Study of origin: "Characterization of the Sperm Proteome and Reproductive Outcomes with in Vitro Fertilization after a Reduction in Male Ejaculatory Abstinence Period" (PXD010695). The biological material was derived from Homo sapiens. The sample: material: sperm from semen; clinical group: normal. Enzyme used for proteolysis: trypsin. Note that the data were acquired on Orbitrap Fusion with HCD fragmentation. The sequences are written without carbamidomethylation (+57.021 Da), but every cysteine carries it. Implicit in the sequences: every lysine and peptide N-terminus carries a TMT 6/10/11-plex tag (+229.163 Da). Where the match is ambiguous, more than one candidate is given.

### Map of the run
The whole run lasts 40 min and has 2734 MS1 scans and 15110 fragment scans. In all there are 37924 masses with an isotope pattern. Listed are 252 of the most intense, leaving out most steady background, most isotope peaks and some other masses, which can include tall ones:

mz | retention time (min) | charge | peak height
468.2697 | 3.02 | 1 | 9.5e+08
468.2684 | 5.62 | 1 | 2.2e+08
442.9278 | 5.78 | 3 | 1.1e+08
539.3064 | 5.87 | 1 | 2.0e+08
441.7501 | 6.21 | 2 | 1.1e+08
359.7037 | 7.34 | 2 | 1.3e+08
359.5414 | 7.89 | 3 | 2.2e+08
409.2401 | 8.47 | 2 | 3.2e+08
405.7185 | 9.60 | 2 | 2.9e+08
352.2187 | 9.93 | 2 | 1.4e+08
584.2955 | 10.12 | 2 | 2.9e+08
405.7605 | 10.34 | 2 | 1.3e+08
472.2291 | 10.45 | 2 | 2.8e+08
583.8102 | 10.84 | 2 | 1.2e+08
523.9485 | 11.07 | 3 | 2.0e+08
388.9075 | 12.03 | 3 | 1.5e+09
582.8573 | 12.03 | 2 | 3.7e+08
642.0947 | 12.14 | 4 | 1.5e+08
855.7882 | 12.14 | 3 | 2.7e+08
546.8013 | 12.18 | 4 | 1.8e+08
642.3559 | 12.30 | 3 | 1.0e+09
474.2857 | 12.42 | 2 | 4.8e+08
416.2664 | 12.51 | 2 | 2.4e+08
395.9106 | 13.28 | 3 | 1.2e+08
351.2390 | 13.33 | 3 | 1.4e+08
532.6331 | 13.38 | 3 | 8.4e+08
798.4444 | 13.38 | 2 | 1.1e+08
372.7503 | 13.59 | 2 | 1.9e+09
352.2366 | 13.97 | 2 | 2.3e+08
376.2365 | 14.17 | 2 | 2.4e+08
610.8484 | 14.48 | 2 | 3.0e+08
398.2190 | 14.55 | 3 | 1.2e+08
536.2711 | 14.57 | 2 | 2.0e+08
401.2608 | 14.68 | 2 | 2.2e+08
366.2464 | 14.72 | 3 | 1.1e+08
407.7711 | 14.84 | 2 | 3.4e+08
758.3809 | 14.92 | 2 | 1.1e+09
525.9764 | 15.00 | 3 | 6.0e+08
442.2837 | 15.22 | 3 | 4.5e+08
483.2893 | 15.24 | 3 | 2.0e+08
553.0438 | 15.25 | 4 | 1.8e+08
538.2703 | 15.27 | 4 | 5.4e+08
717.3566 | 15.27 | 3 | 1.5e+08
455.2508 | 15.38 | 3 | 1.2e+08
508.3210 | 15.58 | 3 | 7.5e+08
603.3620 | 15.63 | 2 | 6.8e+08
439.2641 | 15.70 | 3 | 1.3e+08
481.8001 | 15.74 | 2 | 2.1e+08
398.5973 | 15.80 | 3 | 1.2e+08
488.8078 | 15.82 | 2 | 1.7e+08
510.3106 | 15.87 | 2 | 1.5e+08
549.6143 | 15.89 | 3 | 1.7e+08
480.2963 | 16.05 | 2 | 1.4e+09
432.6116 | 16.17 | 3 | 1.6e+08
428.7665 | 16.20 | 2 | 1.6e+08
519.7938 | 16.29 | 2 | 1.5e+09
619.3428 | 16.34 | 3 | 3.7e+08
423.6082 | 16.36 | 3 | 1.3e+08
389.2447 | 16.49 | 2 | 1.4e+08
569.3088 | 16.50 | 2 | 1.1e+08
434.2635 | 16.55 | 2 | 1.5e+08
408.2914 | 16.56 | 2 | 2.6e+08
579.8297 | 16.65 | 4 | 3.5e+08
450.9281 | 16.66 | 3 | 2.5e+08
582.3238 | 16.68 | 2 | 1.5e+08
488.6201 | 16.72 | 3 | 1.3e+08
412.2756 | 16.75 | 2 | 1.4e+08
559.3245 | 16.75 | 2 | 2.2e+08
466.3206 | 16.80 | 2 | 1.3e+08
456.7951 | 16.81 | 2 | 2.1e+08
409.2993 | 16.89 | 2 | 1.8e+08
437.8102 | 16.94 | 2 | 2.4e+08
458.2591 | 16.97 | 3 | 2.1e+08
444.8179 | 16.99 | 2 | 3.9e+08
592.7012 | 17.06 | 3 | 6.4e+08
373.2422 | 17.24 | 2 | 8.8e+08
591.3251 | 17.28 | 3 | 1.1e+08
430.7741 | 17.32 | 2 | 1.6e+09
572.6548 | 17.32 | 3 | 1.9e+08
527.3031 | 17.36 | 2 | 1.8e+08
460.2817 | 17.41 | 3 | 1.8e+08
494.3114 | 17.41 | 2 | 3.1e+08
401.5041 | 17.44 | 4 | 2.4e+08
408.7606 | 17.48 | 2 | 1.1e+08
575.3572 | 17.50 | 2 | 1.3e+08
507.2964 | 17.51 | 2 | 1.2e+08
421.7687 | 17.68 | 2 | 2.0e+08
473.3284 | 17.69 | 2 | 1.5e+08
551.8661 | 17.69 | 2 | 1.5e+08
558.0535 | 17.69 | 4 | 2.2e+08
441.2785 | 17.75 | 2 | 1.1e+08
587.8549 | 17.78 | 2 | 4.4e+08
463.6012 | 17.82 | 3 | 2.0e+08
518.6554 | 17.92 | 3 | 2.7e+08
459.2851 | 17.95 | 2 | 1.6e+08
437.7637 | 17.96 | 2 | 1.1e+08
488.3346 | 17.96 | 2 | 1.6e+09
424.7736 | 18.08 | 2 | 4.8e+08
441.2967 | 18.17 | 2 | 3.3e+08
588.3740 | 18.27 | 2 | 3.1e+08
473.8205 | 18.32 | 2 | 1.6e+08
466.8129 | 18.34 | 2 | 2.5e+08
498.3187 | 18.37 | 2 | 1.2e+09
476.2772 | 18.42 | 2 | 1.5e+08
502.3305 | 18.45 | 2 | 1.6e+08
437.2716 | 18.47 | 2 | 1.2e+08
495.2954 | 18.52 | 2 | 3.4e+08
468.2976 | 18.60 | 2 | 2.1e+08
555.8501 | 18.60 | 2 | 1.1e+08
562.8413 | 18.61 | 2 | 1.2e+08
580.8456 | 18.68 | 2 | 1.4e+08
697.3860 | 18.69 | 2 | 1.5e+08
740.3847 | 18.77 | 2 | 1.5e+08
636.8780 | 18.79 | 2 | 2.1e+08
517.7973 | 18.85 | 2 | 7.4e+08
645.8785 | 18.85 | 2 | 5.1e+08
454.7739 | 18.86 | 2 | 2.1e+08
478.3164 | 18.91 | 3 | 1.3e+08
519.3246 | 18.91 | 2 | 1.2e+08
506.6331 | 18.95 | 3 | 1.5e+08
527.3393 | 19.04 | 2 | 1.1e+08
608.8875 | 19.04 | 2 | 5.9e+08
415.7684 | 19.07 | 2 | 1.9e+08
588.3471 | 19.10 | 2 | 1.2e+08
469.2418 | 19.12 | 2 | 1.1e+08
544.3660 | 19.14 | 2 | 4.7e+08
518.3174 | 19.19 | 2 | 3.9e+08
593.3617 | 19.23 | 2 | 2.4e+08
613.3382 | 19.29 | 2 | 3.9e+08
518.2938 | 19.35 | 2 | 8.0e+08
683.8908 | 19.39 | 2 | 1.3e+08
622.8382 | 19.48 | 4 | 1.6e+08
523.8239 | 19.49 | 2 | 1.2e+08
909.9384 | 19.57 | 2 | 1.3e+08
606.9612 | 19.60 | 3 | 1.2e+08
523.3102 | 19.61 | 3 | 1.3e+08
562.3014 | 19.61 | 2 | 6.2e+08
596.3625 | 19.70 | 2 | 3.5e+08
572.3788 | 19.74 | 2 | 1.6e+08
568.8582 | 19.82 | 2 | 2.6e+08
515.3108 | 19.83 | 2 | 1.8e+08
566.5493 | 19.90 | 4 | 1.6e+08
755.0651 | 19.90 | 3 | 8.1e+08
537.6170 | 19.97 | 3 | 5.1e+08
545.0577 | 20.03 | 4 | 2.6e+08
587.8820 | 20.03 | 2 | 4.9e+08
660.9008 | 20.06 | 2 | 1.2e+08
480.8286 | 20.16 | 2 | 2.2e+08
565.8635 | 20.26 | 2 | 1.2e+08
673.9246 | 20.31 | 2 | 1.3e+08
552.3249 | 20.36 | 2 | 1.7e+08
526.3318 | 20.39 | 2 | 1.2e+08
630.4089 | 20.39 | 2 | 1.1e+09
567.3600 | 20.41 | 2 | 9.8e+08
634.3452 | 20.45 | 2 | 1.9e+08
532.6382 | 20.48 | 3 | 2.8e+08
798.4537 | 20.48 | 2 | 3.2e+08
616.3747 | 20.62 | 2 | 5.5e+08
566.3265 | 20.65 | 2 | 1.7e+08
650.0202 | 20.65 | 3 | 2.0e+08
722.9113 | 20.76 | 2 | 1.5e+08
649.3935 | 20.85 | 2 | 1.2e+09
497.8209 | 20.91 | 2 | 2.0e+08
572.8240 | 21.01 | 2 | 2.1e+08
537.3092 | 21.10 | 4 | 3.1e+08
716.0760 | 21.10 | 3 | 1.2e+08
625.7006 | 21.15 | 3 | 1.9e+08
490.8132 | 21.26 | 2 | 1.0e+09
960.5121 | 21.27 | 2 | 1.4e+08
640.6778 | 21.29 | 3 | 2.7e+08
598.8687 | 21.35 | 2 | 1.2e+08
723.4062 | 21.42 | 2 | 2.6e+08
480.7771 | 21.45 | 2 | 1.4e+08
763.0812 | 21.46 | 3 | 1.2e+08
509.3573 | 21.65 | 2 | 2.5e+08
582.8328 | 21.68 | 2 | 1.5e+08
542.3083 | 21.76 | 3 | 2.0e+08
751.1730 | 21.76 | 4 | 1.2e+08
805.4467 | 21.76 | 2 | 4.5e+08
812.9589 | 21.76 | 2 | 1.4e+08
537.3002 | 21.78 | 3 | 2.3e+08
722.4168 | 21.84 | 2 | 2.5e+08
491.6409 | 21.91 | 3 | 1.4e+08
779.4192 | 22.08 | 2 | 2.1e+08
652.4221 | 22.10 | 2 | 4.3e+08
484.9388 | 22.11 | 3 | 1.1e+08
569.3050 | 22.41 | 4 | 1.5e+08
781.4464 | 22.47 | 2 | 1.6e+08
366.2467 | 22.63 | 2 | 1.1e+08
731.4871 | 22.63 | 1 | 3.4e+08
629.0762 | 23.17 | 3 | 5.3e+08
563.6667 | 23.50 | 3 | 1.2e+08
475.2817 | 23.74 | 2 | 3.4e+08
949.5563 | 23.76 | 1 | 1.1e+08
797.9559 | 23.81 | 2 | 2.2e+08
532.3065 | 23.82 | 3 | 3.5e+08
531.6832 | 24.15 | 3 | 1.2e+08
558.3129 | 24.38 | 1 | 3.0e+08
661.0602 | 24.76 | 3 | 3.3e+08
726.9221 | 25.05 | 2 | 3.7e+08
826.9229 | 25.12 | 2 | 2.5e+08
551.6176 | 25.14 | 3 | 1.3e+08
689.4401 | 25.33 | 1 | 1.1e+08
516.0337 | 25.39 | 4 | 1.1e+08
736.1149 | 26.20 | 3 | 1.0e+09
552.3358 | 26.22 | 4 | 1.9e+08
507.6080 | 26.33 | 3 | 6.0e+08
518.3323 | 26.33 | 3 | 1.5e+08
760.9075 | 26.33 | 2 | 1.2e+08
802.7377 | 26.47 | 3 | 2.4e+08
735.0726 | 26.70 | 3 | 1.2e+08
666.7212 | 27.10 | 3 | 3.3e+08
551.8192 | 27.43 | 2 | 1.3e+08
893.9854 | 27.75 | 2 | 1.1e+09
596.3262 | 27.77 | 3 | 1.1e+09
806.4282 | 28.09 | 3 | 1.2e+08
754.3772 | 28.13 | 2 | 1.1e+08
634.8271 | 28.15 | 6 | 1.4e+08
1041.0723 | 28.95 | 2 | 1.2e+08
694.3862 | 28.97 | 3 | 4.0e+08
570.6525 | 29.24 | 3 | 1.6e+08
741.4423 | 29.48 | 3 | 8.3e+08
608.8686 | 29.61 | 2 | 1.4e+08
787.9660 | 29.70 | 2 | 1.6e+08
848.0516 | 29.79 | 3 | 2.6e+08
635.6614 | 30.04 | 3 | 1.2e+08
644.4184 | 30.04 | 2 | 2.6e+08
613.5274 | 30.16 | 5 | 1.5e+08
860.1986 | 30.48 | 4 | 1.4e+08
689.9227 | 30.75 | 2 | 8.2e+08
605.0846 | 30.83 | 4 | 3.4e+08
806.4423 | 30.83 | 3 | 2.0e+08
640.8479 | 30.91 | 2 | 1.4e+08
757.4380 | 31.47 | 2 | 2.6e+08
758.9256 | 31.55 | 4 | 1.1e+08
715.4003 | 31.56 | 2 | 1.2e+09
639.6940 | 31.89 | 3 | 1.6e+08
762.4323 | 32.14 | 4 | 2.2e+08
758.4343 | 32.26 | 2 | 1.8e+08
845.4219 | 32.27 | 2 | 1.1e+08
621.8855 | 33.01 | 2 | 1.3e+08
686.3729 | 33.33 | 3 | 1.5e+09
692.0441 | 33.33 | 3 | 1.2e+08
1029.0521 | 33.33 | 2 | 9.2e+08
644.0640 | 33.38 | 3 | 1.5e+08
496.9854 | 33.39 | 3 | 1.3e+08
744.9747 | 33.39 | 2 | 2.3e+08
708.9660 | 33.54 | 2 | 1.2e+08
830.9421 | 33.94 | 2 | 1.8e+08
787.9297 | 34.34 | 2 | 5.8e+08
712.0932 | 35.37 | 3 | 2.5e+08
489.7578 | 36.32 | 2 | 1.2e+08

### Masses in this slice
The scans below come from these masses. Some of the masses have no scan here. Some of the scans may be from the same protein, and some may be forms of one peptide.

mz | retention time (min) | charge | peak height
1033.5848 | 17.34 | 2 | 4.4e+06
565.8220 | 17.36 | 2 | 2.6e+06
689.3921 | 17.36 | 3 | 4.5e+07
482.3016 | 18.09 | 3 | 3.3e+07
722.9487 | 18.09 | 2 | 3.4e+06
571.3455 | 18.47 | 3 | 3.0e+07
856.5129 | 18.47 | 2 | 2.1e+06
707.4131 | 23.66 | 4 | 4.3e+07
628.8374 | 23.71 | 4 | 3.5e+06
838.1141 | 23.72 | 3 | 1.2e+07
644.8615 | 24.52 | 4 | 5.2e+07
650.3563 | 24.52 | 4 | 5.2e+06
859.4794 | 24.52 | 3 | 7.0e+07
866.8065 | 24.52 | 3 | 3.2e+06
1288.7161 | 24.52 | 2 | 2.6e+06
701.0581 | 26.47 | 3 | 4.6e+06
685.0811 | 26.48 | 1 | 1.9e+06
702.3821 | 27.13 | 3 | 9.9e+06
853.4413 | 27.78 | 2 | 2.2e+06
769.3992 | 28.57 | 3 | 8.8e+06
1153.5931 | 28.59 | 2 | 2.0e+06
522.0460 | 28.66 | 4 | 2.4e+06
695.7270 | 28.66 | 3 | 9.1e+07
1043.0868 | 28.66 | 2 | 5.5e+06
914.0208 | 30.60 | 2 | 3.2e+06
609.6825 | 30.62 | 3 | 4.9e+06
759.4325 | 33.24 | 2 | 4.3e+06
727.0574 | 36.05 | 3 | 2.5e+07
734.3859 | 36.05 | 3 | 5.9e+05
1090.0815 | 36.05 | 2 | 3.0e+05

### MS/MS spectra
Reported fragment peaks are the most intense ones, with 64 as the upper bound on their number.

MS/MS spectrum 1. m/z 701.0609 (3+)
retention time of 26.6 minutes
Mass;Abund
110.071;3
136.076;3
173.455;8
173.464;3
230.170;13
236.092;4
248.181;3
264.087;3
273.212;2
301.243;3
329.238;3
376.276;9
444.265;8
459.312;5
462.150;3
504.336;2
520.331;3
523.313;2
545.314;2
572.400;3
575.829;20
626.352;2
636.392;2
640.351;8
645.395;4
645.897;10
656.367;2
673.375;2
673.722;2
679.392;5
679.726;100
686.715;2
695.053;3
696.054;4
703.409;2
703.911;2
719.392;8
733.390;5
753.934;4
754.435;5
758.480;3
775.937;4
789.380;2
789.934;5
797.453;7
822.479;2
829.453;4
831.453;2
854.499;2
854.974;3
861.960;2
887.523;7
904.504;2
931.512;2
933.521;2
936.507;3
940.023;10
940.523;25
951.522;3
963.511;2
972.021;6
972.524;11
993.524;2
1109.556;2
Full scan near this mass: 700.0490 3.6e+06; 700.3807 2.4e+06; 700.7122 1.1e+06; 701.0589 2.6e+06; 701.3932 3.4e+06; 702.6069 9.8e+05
Ion assignments: y_1 +K 376.276 | y_2 +M[+15.9949] 523.313 | y_3 +L 636.392 | y_4 +W 822.479 | y_5 +E 951.522 | y_9 2+ 829.453 | b_1 +V 329.238 | b_2 +D 444.265 | b_6 2+ 575.829 | b_7 2+ +E 640.351 | b_8 2+ +W 733.390 | b_9 2+ +L 789.934 | y_2-CH4SO 459.312 | y_3-CH4SO 572.400 | y_4-CH4SO 758.480 | y_5-CH4SO 887.523 | y_5-H2O 933.521 | y_9-CH4SO 2+ 797.453 | a_1 301.243 | parent-CH4SO 3+ 679.726 | parent-H2O 3+ 695.053 | int KADE 673.375 | imm. Y 136.076 | cleaved tag 230.170
Likeliest peptide: VDYKADEWLM[+15.9949]K
Chance of being right: 0.99
From: Myosin-9 (MYH9, P35579) (or a close relative)

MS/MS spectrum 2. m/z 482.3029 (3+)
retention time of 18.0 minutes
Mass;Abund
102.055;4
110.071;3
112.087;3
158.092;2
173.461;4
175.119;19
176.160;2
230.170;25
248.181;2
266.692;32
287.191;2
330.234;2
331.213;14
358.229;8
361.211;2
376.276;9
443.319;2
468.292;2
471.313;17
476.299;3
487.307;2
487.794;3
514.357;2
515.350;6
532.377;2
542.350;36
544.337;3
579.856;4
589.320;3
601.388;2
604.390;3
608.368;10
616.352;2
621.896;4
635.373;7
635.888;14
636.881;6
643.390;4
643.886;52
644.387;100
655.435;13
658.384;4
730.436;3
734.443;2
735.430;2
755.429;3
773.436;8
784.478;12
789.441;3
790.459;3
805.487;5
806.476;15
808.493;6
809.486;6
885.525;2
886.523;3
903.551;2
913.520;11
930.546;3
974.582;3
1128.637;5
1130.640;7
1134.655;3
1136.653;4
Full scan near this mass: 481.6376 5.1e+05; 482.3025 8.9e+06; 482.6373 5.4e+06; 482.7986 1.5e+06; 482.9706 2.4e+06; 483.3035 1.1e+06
Ion assignments: y_1 +R 175.119 | y_2 +K 532.377 | y_2 2+ 266.692 | y_3 2+ +E 331.213 | y_4 +E 790.459 | y_5 +L 903.551 | y_6 +A 974.582 | y_6 2+ 487.794 | y_7 2+ +L 544.337 | y_8 2+ +A 579.856 | b_1 +G 287.191 | b_2 +A 358.229 | b_3 +L 471.313 | b_4 +A 542.350 | b_5 +L 655.435 | b_6 +E 784.478 | b_7 +E 913.520 | b_8 2+ +K 635.888 | y_1-NH3 158.092 | y_2-NH3 515.350 | y_3-NH3 644.387 | y_4-NH3 773.436 | y_5-NH3 886.523 | a_2 330.234 | a_3 443.319 | a_4 514.357 | a_7 885.525 | parent-H2O 3+ 476.299 | int EK 487.307 | int EEK 616.352 | imm. E 102.055 | imm. R-NH3 112.087 | cleaved tag 230.170
Likeliest peptide: GALALEEKR
Chance of being right: 0.99
From: Myosin-9 (MYH9, P35579)

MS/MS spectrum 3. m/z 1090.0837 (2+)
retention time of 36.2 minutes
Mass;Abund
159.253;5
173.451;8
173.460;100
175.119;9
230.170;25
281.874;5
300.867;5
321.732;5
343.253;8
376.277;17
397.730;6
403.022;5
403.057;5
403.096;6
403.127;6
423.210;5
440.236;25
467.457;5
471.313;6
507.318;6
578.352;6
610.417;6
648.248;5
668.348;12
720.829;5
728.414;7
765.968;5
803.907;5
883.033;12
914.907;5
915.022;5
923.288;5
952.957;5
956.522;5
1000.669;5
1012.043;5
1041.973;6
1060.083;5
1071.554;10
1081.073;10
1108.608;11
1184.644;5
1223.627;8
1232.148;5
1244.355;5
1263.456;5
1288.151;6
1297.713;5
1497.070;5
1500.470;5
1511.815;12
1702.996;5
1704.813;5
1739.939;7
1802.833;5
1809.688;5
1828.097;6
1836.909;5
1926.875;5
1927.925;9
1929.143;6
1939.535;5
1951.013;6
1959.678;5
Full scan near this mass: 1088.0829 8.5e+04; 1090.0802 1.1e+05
Ion assignments: y_1 +R 175.119 | y_3 +HQ 440.236 | y_5 +LD 668.348 | y_9 1108.608 | y_10 +D 1223.627 | y_15 1836.909 | b_1 +L 343.253 | b_2 +Q 471.313 | b_4 +QE 728.414 | b_6 +LD 956.522 | b_7 +D 1071.554 | b_8 +L 1184.644 | b_9 +L 1297.713 | b_11 +VD 1511.815 | b_13 +LD 1739.939 | y_3-NH3 423.210 | parent-H2O 2+ 1081.073 | cleaved tag 230.170
Likeliest peptide: LQQELDDLLVDLDHQR
Chance of being right: 0.99
From: Myosin-9 (MYH9, P35579)

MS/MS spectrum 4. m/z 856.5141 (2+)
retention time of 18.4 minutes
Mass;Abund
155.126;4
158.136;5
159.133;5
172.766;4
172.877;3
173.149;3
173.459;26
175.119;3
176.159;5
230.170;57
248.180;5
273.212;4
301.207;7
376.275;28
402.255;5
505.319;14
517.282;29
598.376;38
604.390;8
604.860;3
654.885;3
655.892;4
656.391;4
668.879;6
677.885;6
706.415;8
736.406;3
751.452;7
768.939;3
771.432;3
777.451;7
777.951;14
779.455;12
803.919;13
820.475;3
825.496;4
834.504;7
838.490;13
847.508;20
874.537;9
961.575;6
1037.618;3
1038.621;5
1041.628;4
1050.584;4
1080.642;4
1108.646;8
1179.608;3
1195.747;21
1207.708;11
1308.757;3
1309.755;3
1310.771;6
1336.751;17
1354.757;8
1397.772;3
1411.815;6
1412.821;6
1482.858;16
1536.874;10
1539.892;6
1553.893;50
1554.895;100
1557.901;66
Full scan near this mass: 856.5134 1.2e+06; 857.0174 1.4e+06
Ion assignments: y_1 +K 376.275 | y_2 +E 505.319 | y_3 +V 604.390 | y_4 +F 751.452 | y_5 +S 838.490 | y_6 +K 1195.747 | y_6 2+ 598.376 | y_7 +D 1310.771 | y_7 2+ 655.892 | y_8 +T 1411.815 | y_8 2+ 706.415 | b_1 +A 301.207 | b_2 +T 402.255 | b_3 +D 517.282 | b_4 +K 874.537 | b_5 +S 961.575 | b_6 +F 1108.646 | b_7 +V 1207.708 | b_8 +E 1336.751 | b_8 2+ 668.879 | y_5-H2O 820.475 | a_1 273.212 | a_6 1080.642 | a_8 1308.757 | parent-H2O 2+ 847.508 | cleaved tag 230.170 | y_7 2+ 13C 656.391 | a_8 13C 1309.755 | y_8 13C 1412.821
Likeliest peptide: ATDKSFVEK
Chance of being right: 0.99
From: Myosin-9 (MYH9, P35579) (or a close relative)

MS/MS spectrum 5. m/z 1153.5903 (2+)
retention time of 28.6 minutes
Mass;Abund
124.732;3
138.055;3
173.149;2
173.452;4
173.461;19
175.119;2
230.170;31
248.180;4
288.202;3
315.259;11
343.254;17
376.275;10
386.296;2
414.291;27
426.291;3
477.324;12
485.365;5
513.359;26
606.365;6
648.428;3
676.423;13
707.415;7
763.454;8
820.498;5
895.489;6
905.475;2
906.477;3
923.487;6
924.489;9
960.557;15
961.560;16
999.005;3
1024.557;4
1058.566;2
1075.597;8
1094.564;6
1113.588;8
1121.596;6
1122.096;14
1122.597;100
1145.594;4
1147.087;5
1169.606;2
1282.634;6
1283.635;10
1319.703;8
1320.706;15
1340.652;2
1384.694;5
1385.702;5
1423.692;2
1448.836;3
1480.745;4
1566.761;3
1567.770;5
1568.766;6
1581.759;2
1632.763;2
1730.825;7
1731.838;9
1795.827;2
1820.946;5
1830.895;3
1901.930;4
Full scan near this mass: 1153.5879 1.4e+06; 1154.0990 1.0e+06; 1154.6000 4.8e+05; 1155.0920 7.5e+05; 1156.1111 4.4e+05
Ion assignments: y_1 +K 376.275 | y_2 +T 477.324 | y_3 +E 606.365 | y_4 +T 707.415 | y_5 +I 820.498 | y_7 +GM[+15.9949] 1024.557 | b_1 +I 343.254 | b_2 +A 414.291 | b_3 +V 513.359 | b_4 +Y 676.423 | b_5 +S 763.454 | b_6 +C 923.487 | b_9 +PFD 1282.634 | y_7-CH4SO 960.557 | y_10-CH4SO 1319.703 | y_12-CH4SO 1566.761 | b_6-H2O 905.475 | b_12-H2O 1581.759 | a_1 315.259 | a_2 386.296 | a_3 485.365 | a_4 648.428 | a_6 895.489 | parent-CH4SO 2+ 1121.596 | cleaved tag 230.170 | y_7-CH4SO 13C 961.560 | parent-CH4SO 2+ 13C 1122.096 | y_12-CH4SO 13C 1567.770 | y_12-CH4SO 13C2 1568.766
Likeliest peptide: IAVYSCPFDGM[+15.9949]ITETK
Chance of being right: 0.99
From: T-complex protein 1 subunit theta (CCT8, P50990)

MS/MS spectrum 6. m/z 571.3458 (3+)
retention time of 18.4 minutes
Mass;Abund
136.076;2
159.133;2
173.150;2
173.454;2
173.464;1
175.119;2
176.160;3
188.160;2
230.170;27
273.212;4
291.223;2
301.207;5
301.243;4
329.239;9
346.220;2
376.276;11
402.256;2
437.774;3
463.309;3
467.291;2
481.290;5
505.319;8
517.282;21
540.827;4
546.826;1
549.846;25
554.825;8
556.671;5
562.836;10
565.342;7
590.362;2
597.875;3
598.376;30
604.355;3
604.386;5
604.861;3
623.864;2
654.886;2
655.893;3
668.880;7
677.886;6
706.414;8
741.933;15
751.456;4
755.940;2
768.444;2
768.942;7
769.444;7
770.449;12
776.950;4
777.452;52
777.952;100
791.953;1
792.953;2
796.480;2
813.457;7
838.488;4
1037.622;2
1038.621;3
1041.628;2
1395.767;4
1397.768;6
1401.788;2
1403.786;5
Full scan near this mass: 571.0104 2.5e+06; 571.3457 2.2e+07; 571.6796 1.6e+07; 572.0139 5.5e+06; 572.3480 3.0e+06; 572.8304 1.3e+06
Same neutral mass as scan 4, in a different charge state and at about the same time. Recurring here: that scan's y_1, y_2, y_3, y_4, y_5, y_6 2+, y_7 2+ and y_8 2+.
Ion assignments: y_1 +K 376.276 | y_2 +E 505.319 | y_3 +V 604.386 | y_4 +F 751.456 | y_5 +S 838.488 | y_6 2+ +K 598.376 | y_7 2+ +D 655.893 | y_8 2+ +T 706.414 | b_1 +A 301.207 | b_2 +T 402.256 | b_3 +D 517.282 | b_4 2+ +K 437.774 | b_5 2+ +S 481.290 | b_6 2+ +F 554.825 | b_7 2+ +V 604.355 | b_8 2+ +E 668.880 | a_1 273.212 | parent-H2O 3+ 565.342 | cleaved tag 230.170 | b_7 2+ 13C 604.861
Likeliest peptide: ATDKSFVEK
Chance of being right: 0.99
From: Myosin-9 (MYH9, P35579) (or a close relative)

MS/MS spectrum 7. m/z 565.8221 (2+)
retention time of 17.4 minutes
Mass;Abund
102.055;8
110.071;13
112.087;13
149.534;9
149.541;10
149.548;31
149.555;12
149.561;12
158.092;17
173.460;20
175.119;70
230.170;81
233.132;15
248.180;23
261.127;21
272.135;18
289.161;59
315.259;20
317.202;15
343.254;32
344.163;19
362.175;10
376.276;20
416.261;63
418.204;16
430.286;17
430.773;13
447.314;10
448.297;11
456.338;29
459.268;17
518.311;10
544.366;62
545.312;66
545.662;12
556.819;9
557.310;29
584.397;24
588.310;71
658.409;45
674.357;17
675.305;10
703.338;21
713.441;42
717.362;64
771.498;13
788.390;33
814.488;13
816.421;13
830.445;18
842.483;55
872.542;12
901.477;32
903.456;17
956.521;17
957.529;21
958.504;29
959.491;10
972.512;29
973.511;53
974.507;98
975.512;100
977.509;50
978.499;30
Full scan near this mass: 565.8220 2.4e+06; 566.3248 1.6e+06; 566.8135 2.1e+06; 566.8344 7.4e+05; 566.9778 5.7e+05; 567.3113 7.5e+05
Ion assignments: y_1 +R 175.119 | y_2 +N 289.161 | y_3 +E 418.204 | y_5 +QE 675.305 | y_6 +L 788.390 | b_1 +L 343.254 | b_2 +L 456.338 | b_3 +Q 584.397 | b_4 +E 713.441 | b_5 +E 842.483 | b_6 +N 956.521 | y_1-NH3 158.092 | y_2-NH3 272.135 | a_1 315.259 | a_5 814.488 | parent-H2O 2+ 556.819 | parent-NH3 2+ 557.310 | imm. E 102.055 | imm. R-NH3 112.087 | cleaved tag 230.170
Likeliest peptide: LLQEENR
Chance of being right: 0.95
From: Myosin-9 (MYH9, P35579) (or a close relative)
Probably mixed in: SLEDGLNR/2 at m/z 566.81, with b_2 430.286 | y_4 459.268 | b_4 674.357 | y_6 703.338 | y_7 816.421 | b_7 958.504

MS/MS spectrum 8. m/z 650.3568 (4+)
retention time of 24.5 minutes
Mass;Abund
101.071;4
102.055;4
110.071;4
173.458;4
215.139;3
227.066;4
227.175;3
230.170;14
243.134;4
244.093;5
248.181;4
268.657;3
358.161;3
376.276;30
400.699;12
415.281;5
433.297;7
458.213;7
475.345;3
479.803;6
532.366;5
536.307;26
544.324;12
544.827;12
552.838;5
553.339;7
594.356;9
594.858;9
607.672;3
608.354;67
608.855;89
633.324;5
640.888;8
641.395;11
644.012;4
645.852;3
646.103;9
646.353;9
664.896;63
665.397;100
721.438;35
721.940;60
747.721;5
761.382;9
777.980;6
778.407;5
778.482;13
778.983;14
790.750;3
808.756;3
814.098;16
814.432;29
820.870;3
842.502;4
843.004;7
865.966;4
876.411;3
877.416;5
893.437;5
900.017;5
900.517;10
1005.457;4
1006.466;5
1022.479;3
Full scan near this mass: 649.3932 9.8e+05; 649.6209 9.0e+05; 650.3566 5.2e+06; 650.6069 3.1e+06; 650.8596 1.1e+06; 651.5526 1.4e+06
Ion assignments: y_1 +K 376.276 | y_2 +C 536.307 | y_2 2+ 268.657 | y_4 +QN 778.407 | y_5 2+ +D[+21.9819] 458.213 | b_3 2+ +KLE 415.281 | b_4 2+ +E 479.803 | b_5 2+ +E 544.324 | b_6 2+ +Q 608.354 | b_7 2+ +I 664.896 | b_8 2+ +I 721.438 | b_9 2+ +L 777.980 | b_10 2+ +E 842.502 | y_3-NH3 633.324 | y_4-NH3 761.382 | parent-H2O 4+ 645.852 | parent-NH3 4+ 646.103 | imm. Q 101.071 | imm. E 102.055 | cleaved tag 230.170 | b_5 2+ 13C 544.827 | b_6 2+ 13C 608.855 | parent-NH3 4+ 13C 646.353 | b_7 2+ 13C 665.397 | b_8 2+ 13C 721.940 | b_10 2+ 13C 843.004
Likeliest peptide: KLEEEQIILEDQNCK, carrying a sodium ion in place of a proton (+21.982 Da) at an undetermined site
Chance of being right: 0.90
From: Myosin-9 (MYH9, P35579)

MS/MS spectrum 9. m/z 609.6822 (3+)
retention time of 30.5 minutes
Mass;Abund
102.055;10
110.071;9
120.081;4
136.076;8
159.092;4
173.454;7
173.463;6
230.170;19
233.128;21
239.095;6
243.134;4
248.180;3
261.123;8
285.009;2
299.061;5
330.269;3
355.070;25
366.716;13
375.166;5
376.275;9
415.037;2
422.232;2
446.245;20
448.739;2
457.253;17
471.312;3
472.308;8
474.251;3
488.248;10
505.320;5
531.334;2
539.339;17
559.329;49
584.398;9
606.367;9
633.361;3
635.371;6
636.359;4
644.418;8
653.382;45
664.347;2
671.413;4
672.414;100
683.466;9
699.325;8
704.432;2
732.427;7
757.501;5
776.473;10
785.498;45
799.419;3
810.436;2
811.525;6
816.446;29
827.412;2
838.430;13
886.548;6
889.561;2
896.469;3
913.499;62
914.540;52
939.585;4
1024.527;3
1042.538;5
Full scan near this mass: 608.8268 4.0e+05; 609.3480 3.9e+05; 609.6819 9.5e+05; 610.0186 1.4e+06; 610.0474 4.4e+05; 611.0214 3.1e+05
Ion assignments: y_2 +KY 539.339 | y_3 +N 653.382 | y_4 +Y 816.446 | y_5 +P 913.499 | y_5 2+ 457.253 | y_6 +E 1042.538 | b_2 +TD 446.245 | b_3 +L 559.329 | b_4 +L 672.414 | b_5 +L 785.498 | b_6 +E 914.540 | y_3-H2O 635.371 | y_3-NH3 636.359 | y_4-NH3 799.419 | y_5-NH3 896.469 | y_5-NH3 2+ 448.739 | y_6-H2O 1024.527 | a_3 531.334 | a_4 644.418 | a_5 757.501 | a_6 886.548 | int PY-CO 233.128 | int LE 243.134 | int PY 261.123 | int PYN 375.166 | int NK 472.308 | int PYNK 732.427 | imm. E 102.055 | imm. Y 136.076 | cleaved tag 230.170
Likeliest peptide: TDLLLEPYNKY
Chance of being right: 0.99
From: Myosin-9 (MYH9, P35579)

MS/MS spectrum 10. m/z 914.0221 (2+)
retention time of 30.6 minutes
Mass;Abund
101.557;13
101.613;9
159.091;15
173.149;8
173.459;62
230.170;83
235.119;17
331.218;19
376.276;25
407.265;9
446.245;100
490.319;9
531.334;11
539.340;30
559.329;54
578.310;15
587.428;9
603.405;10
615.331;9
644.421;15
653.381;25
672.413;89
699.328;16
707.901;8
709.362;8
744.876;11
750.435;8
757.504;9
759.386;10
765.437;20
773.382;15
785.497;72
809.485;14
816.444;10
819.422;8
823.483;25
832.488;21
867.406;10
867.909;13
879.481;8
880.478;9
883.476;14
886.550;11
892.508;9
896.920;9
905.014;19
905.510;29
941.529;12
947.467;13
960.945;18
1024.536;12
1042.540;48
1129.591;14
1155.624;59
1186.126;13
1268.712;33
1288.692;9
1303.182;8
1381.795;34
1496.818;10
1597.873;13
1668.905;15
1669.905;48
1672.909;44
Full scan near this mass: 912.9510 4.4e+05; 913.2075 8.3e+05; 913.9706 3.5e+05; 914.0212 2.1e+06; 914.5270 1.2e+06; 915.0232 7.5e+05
The same neutral mass as scan 9, at another charge and at about the same time. Recurring here: that scan's b_2, b_3, b_4, b_5, y_2, y_3, y_4 and y_6.
Ion assignments: y_2 +KY 539.340 | y_3 +N 653.381 | y_4 +Y 816.444 | y_6 +EP 1042.540 | y_7 +L 1155.624 | y_7 2+ 578.310 | y_8 +L 1268.712 | y_9 +L 1381.795 | y_10 +D 1496.818 | b_1 +T 331.218 | b_2 +D 446.245 | b_3 +L 559.329 | b_4 +L 672.413 | b_5 +L 785.497 | b_9 1288.692 | b_10 2+ +K 823.483 | y_6-H2O 1024.536 | a_3 531.334 | a_4 644.421 | a_5 757.504 | parent-H2O 2+ 905.014 | parent-NH3 2+ 905.510 | cleaved tag 230.170
Likeliest peptide: TDLLLEPYNKY
Chance of being right: 0.95
From: Myosin-9 (MYH9, P35579)

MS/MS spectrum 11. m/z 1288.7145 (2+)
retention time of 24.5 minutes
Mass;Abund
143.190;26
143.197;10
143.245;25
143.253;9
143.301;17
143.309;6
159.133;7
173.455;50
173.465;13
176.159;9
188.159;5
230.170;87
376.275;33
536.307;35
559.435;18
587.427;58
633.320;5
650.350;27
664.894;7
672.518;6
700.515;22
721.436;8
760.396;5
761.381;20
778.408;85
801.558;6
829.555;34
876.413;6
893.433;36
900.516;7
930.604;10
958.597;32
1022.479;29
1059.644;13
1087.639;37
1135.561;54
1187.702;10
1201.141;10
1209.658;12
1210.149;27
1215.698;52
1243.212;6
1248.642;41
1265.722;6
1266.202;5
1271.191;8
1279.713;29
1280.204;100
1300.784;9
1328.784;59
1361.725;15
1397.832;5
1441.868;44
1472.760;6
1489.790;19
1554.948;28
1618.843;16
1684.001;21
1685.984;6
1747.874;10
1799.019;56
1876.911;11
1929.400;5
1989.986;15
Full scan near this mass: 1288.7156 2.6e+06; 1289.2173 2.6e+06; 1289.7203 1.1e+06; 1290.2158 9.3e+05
Compared with scan 8, the neutral mass is about 21.98 Da lighter. The peaks in common include that scan's b_7 2+, b_8 2+, y_1, y_2 and y_4.
Ion assignments: y_1 +K 376.275 | y_2 +C 536.307 | y_3 +N 650.350 | y_4 +Q 778.408 | y_5 +D 893.433 | y_6 +E 1022.479 | y_7 +L 1135.561 | y_8 +I 1248.642 | y_9 +I 1361.725 | y_10 +Q 1489.790 | y_11 +E 1618.843 | y_12 +E 1747.874 | y_13 +E 1876.911 | y_14 +L 1989.986 | b_1 +K 587.427 | b_2 +L 700.515 | b_3 +E 829.555 | b_4 +E 958.597 | b_5 +E 1087.639 | b_6 +Q 1215.698 | b_7 +I 1328.784 | b_7 2+ 664.894 | b_8 +I 1441.868 | b_8 2+ 721.436 | b_9 +L 1554.948 | b_10 +E 1684.001 | b_11 +D 1799.019 | y_3-NH3 633.320 | y_4-H2O 760.396 | y_4-NH3 761.381 | y_5-NH3 876.413 | y_10-NH3 1472.760 | a_1 559.435 | a_2 672.518 | a_3 801.558 | a_4 930.604 | a_5 1059.644 | a_6 1187.702 | a_7 1300.784 | parent-H2O 2+ 1279.713 | parent-NH3 2+ 1280.204 | cleaved tag 230.170
Likeliest peptide: KLEEEQIILEDQNCK
Chance of being right: 0.99
From: Myosin-9 (MYH9, P35579)

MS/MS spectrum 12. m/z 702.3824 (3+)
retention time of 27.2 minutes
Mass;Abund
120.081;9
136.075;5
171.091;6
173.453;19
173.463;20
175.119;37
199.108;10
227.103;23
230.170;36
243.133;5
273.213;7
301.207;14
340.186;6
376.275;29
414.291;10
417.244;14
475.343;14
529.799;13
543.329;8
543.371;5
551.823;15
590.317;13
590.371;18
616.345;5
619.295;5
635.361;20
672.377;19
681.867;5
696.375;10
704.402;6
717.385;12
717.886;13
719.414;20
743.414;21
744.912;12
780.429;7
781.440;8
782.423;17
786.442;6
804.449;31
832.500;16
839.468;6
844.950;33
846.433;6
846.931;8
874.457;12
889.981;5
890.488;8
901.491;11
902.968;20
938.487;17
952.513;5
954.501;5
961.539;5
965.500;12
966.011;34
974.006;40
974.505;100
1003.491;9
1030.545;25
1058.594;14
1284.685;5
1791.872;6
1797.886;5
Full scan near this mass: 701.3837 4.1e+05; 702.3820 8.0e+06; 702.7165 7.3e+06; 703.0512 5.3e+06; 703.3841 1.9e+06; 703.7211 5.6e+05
Ion assignments: y_1 +R 175.119 | y_3 +LE 417.244 | y_7 2+ 551.823 | y_8 2+ +E 616.345 | y_9 2+ +M 681.867 | y_10 2+ +A 717.385 | y_12 2+ +EE 846.433 | y_13 2+ +L 902.968 | b_1 +A 301.207 | b_2 +L 414.291 | b_3 +E 543.329 | b_4 +E 672.377 | b_5 +A 743.414 | b_6 +M 874.457 | b_7 +E 1003.491 | b_9 2+ +QK 744.912 | b_10 2+ +A 780.429 | b_11 2+ +E 844.950 | b_12 2+ +L 901.491 | b_13 2+ +E 966.011 | a_1 273.213 | parent-H2O 3+ 696.375 | cleaved tag 230.170 | y_10 2+ 13C 717.886 | y_12 2+ 13C 846.931
Likeliest peptide: ALEEAMEQKAELER
Chance of being right: 0.99
From: Myosin-9 (MYH9, P35579)

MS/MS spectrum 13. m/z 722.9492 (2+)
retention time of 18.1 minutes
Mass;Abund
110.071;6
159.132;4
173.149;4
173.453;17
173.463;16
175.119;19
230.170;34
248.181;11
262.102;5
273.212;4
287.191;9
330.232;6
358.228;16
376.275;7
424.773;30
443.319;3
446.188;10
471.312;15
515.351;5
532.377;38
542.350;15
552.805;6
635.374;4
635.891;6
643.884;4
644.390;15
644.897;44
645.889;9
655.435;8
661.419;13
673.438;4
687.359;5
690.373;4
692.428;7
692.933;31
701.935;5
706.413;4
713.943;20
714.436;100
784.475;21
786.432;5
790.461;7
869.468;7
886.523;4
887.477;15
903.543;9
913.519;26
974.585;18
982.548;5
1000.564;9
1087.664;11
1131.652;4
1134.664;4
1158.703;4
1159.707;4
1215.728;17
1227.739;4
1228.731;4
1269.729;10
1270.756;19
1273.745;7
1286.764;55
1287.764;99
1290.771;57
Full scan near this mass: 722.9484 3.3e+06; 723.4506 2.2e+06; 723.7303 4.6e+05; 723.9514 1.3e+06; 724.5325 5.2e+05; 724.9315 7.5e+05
Same neutral mass as scan 2, in a different charge state and at about the same time. Recurring here: that scan's b_6, b_7, b_8 2+, y_1, y_2, y_4, y_5 and y_6.
Ion assignments: y_1 +R 175.119 | y_2 +K 532.377 | y_3 +E 661.419 | y_4 +E 790.461 | y_5 +L 903.543 | y_6 +A 974.585 | y_7 +L 1087.664 | y_8 +A 1158.703 | b_1 +G 287.191 | b_2 +A 358.228 | b_3 +L 471.312 | b_4 +A 542.350 | b_5 +L 655.435 | b_6 +E 784.475 | b_7 +E 913.519 | b_8 2+ +K 635.891 | y_2-NH3 515.351 | y_3-NH3 644.390 | y_5-NH3 886.523 | a_2 330.232 | a_3 443.319 | parent-H2O 2+ 713.943 | parent-NH3 2+ 714.436 | cleaved tag 230.170 | y_8 13C 1159.707
Likeliest peptide: GALALEEKR
Chance of being right: 0.99
From: Myosin-9 (MYH9, P35579)

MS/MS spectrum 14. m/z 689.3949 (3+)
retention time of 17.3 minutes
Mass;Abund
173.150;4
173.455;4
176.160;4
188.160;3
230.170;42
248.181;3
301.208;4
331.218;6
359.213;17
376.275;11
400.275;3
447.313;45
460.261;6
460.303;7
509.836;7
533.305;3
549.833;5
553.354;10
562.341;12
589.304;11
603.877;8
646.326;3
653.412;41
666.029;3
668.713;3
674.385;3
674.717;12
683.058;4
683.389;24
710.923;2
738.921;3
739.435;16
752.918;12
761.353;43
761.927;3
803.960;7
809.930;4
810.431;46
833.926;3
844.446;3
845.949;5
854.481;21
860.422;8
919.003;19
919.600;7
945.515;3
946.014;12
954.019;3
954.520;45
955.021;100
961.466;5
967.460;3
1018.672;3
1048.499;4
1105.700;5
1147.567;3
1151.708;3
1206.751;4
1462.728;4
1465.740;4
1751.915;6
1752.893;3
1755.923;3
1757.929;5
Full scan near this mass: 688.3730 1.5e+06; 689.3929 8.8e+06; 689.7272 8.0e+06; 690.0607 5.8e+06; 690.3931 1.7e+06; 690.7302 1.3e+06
Ion assignments: y_1 +K 376.275 | y_2 +A 447.313 | y_3 +D 562.341 | y_4 +K 919.600 | y_4 2+ 460.303 | y_5 +V 1018.672 | y_5 2+ 509.836 | y_6 +S 1105.700 | y_6 2+ 553.354 | y_7 +T 1206.751 | y_7 2+ 603.877 | y_8 2+ +V 653.412 | y_9 2+ +D 710.923 | y_10 2+ +G 739.435 | y_11 2+ +E 803.960 | y_12 2+ +T 854.481 | b_1 +E 359.213 | b_2 +T 460.261 | b_3 +E 589.304 | b_4 +G 646.326 | b_5 +D 761.353 | b_6 +V 860.422 | b_7 +T 961.466 | b_8 +S 1048.499 | b_9 +V 1147.567 | b_10 2+ +K 752.918 | b_11 2+ +D 810.431 | b_12 2+ +A 845.949 | a_1 331.218 | parent-H2O 3+ 683.389 | cleaved tag 230.170
Likeliest peptide: ETEGDVTSVKDAK
Chance of being right: 0.99
From: T-complex protein 1 subunit theta (CCT8, P50990)

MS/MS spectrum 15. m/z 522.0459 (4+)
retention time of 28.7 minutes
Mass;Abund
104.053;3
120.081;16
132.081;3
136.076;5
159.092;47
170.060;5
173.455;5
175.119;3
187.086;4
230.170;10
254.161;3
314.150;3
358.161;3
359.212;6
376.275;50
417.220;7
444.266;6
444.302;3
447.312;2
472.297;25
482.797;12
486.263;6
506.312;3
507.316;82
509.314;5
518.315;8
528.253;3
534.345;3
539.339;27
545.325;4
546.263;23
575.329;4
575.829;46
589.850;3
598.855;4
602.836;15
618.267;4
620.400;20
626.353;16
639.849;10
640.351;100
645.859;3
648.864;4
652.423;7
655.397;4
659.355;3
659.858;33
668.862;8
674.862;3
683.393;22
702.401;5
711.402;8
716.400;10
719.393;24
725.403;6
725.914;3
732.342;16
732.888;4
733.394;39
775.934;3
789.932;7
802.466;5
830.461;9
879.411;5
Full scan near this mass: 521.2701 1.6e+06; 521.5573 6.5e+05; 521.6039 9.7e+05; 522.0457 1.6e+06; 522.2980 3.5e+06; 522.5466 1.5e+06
Relative to scan 1, this peptide measures about 16.01 Da lighter. Recurring here: scan 1's b_2, b_6 2+, b_7 2+, b_8 2+, b_9 2+ and y_1. Moved by the same mass: scan 1's y_2 to 507.316, y_3 to 620.400.
Ion assignments: y_1 +K 376.275 | y_2 +M 507.316 | y_2 2+ 254.161 | y_3 +L 620.400 | b_2 +VD 444.266 | b_4 2+ +YK 482.797 | b_5 2+ +A 518.315 | b_6 2+ +D 575.829 | b_7 2+ +E 640.351 | b_8 2+ +W 733.394 | b_9 2+ +L 789.932 | b_5-H2O 2+ 509.314 | imm. M 104.053 | imm. Y 136.076 | imm. W 159.092 | cleaved tag 230.170
Likeliest peptide: VDYKADEWLMK
Chance of being right: 0.99
From: Myosin-9 (MYH9, P35579) (or a close relative)
Probably mixed in: ELPNFWEQNR/3 at m/z 521.27, with y_1 175.119 | y_3 417.220 | b_2 472.297 | y_4 546.263 | b_4 683.393 | y_5 732.342 | b_5 830.461 | y_6 879.411

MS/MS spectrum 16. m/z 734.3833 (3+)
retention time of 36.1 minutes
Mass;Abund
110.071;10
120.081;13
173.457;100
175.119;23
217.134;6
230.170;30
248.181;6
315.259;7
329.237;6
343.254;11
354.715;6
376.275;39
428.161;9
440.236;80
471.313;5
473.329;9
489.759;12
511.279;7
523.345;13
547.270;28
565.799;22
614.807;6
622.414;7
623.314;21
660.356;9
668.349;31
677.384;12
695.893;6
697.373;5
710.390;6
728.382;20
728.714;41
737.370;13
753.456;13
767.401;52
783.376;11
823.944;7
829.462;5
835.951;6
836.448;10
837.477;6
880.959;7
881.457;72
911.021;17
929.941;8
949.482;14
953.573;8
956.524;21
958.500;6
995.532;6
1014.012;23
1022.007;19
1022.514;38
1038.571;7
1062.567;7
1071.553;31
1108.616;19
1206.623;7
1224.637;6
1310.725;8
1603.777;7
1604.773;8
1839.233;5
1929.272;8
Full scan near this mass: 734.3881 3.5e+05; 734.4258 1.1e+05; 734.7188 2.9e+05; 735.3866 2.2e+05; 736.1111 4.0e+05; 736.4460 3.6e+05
Compared with scan 3, this peptide measures about 21.98 Da heavier. Shared peaks include scan 3's b_1, b_2, b_6, y_1, y_3, y_5 and y_9. Moved by the same mass: scan 3's b_8 to 1206.623.
Ion assignments: y_1 +R 175.119 | y_3 +HQ 440.236 | y_5 +LD 668.349 | y_6 +D 783.376 | y_8 +LV 995.532 | y_9 +L 1108.616 | y_10 2+ +D[+21.9819] 623.314 | y_12 2+ +LD 737.370 | y_15 2+ +QQE 929.941 | b_1 +L 343.254 | b_2 +Q 471.313 | b_6 956.524 | b_8 +D[+21.9819]L 1206.623 | b_15 2+ 1014.012 | y_8-NH3 2+ 489.759 | y_10-NH3 2+ 614.807 | a_1 315.259 | parent-H2O 3+ 728.382 | parent-NH3 3+ 728.714 | imm. H 110.071 | cleaved tag 230.170
Likeliest peptide: LQQELDDLLVDLDHQR with a sodium ion in place of a proton (+21.982 Da) (unlocalised)
Chance of being right: 0.90
From: Myosin-9 (MYH9, P35579)

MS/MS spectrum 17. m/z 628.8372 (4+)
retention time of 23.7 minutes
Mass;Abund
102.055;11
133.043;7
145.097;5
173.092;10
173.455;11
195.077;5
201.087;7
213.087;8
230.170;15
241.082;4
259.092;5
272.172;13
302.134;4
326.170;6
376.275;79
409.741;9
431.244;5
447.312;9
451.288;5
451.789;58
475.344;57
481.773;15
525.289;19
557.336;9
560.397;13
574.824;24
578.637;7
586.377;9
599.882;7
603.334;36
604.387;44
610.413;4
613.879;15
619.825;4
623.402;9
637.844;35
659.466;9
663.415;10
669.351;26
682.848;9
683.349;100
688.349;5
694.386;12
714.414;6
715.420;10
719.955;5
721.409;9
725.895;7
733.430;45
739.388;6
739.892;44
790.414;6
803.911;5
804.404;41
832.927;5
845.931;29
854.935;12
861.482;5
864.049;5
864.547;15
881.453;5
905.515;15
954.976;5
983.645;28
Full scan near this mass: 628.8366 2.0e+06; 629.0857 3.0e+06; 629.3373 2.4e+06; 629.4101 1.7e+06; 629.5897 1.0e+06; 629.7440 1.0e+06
Ion assignments: y_1 +K 376.275 | y_2 +V 475.344 | y_3 +E 604.387 | y_4 +E 733.430 | y_6 +TA 905.515 | y_10 2+ 682.848 | b_4 2+ 481.773 | b_5 2+ +S 525.289 | b_6 2+ +V 574.824 | b_7 2+ +G 603.334 | b_8 2+ +C 683.349 | b_9 2+ +L 739.892 | b_11 2+ +ET 854.935 | b_13 2+ +AE 954.976 | y_3-H2O 586.377 | y_4-H2O 715.420 | b_11-H2O 2+ 845.931 | b_12-H2O 2+ 881.453 | int TA-CO 145.097 | int TA 173.092 | int AE 201.087 | int EE-H2O 241.082 | int EE 259.092 | int DSV 302.134 | imm. E 102.055 | imm. C(cam) 133.043 | cleaved tag 230.170
Likeliest peptide: KMEDSVGCLETAEEVK
Chance of being right: 0.99
From: Myosin-9 (MYH9, P35579)

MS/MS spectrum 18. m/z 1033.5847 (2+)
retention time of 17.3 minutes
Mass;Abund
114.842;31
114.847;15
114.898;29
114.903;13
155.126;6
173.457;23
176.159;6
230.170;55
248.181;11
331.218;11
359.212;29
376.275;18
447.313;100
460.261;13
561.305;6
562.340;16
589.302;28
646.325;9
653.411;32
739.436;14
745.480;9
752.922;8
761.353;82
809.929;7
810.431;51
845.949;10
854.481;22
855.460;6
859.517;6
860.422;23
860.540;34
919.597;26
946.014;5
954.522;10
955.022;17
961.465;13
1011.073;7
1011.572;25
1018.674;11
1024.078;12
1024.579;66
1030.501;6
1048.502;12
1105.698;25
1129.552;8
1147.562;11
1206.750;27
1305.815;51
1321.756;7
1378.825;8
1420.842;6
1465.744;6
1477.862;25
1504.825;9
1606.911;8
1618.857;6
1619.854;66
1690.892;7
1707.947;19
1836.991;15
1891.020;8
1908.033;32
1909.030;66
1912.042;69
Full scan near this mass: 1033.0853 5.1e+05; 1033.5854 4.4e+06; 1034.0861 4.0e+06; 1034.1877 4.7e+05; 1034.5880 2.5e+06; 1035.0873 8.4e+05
The same neutral mass as scan 14, in a different charge state and at about the same time. Shared peaks include that scan's y_3, y_4, y_5, y_6, y_7, y_8 2+, y_10 2+ and y_12 2+.
Ion assignments: y_1 +K 376.275 | y_2 +A 447.313 | y_3 +D 562.340 | y_4 +K 919.597 | y_5 +V 1018.674 | y_6 +S 1105.698 | y_7 +T 1206.750 | y_8 +V 1305.815 | y_8 2+ 653.411 | y_9 +D 1420.842 | y_10 +G 1477.862 | y_10 2+ 739.436 | y_11 +E 1606.911 | y_12 +T 1707.947 | y_12 2+ 854.481 | b_1 +E 359.212 | b_2 +T 460.261 | b_3 +E 589.302 | b_4 +G 646.325 | b_5 +D 761.353 | b_6 +V 860.422 | b_7 +T 961.465 | b_8 +S 1048.502 | b_9 +V 1147.562 | b_10 +K 1504.825 | b_10 2+ 752.922 | b_11 +D 1619.854 | b_11 2+ 810.431 | b_12 +A 1690.892 | b_12 2+ 845.949 | b_9-H2O 1129.552 | a_1 331.218 | a_3 561.305 | parent-H2O 2+ 1024.579 | cleaved tag 230.170
Likeliest peptide: ETEGDVTSVKDAK
Chance of being right: 0.99
From: T-complex protein 1 subunit theta (CCT8, P50990)

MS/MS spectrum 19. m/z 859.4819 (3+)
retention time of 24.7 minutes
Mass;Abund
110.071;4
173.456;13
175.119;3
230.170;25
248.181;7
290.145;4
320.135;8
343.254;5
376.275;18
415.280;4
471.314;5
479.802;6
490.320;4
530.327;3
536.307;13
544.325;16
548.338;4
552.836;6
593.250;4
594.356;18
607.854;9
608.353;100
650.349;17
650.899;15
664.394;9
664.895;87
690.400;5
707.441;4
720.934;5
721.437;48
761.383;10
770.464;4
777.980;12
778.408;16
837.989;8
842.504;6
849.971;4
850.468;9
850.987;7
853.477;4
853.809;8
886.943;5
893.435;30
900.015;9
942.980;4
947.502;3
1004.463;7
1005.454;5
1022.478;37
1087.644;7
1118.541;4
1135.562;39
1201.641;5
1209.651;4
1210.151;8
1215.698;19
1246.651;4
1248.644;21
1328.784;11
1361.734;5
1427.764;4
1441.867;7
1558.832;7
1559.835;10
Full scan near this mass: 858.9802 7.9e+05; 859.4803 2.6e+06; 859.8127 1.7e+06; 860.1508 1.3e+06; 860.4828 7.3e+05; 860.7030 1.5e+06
Same neutral mass as scan 11, at another charge and at about the same time. Shared peaks include that scan's y_2, y_3, y_4, y_5, y_6, y_7, y_8 and y_9.
Ion assignments: y_1 +K 376.275 | y_2 +C 536.307 | y_3 +N 650.349 | y_4 +Q 778.408 | y_5 +D 893.435 | y_6 +E 1022.478 | y_7 +L 1135.562 | y_8 +I 1248.644 | y_9 +I 1361.734 | b_3 2+ +KLE 415.280 | b_4 2+ +E 479.802 | b_5 +E 1087.644 | b_5 2+ 544.325 | b_6 +Q 1215.698 | b_6 2+ 608.353 | b_7 +I 1328.784 | b_7 2+ 664.895 | b_8 +I 1441.867 | b_8 2+ 721.437 | b_9 2+ +L 777.980 | b_10 2+ +E 842.504 | b_11 2+ +D 900.015 | y_4-NH3 761.383 | y_6-H2O 1004.463 | y_6-NH3 1005.454 | y_7-NH3 1118.541 | parent-H2O 3+ 853.477 | parent-NH3 3+ 853.809 | cleaved tag 230.170
Likeliest peptide: KLEEEQIILEDQNCK
Chance of being right: 0.99
From: Myosin-9 (MYH9, P35579)

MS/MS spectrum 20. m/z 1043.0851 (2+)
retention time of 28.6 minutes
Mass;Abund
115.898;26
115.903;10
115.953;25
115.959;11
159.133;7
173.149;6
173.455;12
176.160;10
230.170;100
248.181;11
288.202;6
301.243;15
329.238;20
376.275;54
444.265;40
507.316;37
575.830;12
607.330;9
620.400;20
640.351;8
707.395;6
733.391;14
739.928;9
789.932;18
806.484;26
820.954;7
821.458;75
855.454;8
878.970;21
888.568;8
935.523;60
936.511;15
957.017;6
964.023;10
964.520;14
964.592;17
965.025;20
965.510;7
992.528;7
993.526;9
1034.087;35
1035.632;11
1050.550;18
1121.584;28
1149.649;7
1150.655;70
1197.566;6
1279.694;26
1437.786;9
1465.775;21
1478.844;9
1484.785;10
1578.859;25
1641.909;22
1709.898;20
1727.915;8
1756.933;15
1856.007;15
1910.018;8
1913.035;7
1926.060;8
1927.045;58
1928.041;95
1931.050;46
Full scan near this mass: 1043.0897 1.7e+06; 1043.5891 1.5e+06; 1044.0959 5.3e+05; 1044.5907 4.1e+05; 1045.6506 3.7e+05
Same neutral mass as scan 15, at another charge and at about the same time. Shared peaks include scan 15's b_2, b_6 2+, b_7 2+, b_8 2+, b_9 2+, y_1, y_2 and y_3.
Ion assignments: y_1 +K 376.275 | y_2 +M 507.316 | y_3 +L 620.400 | y_4 +W 806.484 | y_5 +E 935.523 | y_6 +D 1050.550 | y_7 +A 1121.584 | y_8 +K 1478.844 | y_8 2+ 739.928 | y_9 +Y 1641.909 | y_9 2+ 821.458 | y_10 +D 1756.933 | y_10 2+ 878.970 | b_1 +V 329.238 | b_2 +D 444.265 | b_3 +Y 607.330 | b_4 +K 964.592 | b_5 +A 1035.632 | b_6 +D 1150.655 | b_6 2+ 575.830 | b_7 +E 1279.694 | b_7 2+ 640.351 | b_8 +W 1465.775 | b_8 2+ 733.391 | b_9 +L 1578.859 | b_9 2+ 789.932 | b_10 +M 1709.898 | b_10 2+ 855.454 | a_1 301.243 | a_8 1437.786 | parent-H2O 2+ 1034.087 | int DYKA 707.395 | cleaved tag 230.170
Likeliest peptide: VDYKADEWLMK
Chance of being right: 0.99
From: Myosin-9 (MYH9, P35579) (or a close relative)

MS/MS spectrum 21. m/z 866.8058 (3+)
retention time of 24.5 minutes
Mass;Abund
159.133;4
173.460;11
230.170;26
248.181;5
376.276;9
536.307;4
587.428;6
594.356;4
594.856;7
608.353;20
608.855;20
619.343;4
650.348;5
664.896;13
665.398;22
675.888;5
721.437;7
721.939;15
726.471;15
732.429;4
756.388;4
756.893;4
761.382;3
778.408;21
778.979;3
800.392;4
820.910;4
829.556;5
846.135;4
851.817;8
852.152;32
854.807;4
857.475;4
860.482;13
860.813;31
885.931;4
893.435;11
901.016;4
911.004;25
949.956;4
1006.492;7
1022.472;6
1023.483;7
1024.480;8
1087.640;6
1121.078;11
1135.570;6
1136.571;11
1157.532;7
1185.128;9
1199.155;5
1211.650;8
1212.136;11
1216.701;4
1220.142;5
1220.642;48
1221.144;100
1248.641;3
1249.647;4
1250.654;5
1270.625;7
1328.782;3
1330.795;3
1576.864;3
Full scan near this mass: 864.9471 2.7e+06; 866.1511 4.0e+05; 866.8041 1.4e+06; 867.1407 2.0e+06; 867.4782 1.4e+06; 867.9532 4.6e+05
The same neutral mass and time as scan 8, whose b_6 2+, b_7 2+, b_8 2+, y_2 and y_4 are here too. So this is probably the same peptide, although on its own this scan gives no match.
Ion assignments: nothing assigned
Likeliest peptide: no confident match

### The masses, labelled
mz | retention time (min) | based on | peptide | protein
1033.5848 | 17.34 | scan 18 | ETEGDVTSVKDAK | CCT8
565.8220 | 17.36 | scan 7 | LLQEENR | MYH9 (or a close relative)
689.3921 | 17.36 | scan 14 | ETEGDVTSVKDAK | CCT8
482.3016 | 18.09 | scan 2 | GALALEEKR | MYH9
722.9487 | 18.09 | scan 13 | GALALEEKR | MYH9
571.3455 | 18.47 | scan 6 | ATDKSFVEK | MYH9 (or a close relative)
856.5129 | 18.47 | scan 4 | ATDKSFVEK | MYH9 (or a close relative)
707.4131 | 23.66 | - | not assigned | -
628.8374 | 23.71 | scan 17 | KMEDSVGCLETAEEVK | MYH9
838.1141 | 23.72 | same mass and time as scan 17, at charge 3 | KMEDSVGCLETAEEVK | MYH9
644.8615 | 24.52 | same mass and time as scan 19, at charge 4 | KLEEEQIILEDQNCK | MYH9
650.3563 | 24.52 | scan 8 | KLEEEQIILEDQNCK plus a sodium ion in place of a proton (+21.982 Da), site not determined | MYH9
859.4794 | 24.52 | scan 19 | KLEEEQIILEDQNCK | MYH9
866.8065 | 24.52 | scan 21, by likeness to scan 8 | KLEEEQIILEDQNCK with a sodium ion in place of a proton (+21.982 Da) (unlocalised) | MYH9
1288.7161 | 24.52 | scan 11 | KLEEEQIILEDQNCK | MYH9
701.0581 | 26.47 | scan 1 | VDYKADEWLM[+15.9949]K | MYH9 (or a close relative)
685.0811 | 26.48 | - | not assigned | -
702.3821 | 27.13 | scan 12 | ALEEAMEQKAELER | MYH9
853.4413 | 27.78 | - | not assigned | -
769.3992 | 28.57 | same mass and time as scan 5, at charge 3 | IAVYSCPFDGM[+15.9949]ITETK | CCT8
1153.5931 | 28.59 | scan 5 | IAVYSCPFDGM[+15.9949]ITETK | CCT8
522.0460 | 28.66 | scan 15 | VDYKADEWLMK | MYH9 (or a close relative)
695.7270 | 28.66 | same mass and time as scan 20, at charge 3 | VDYKADEWLMK | MYH9 (or a close relative)
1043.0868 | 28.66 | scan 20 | VDYKADEWLMK | MYH9 (or a close relative)
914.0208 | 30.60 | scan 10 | TDLLLEPYNKY | MYH9
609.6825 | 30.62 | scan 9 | TDLLLEPYNKY | MYH9
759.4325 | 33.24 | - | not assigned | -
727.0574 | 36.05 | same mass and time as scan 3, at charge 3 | LQQELDDLLVDLDHQR | MYH9
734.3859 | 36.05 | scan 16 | LQQELDDLLVDLDHQR with a sodium ion in place of a proton (+21.982 Da); the site is not settled | MYH9
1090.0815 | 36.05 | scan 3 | LQQELDDLLVDLDHQR | MYH9

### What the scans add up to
- Scans 1, 2, 3, 4, 6, 7, 8, 9, 10, 11, 12, 13, 15, 16, 17, 19 and 20: 9 peptides of Myosin-9 (MYH9, P35579). These scans cover residues 290-300, 537-545, 577-587, 975-989, 1316-1322, 1372-1387, 1418-1433, 1484-1497 and 1717-1725 of its 1960 residues. 3 of the peptides could also come from a close relative.
- Scans 5, 14 and 18: 2 peptides of T-complex protein 1 subunit theta (CCT8, P50990). These scans cover residues 226-254 of its 548 residues.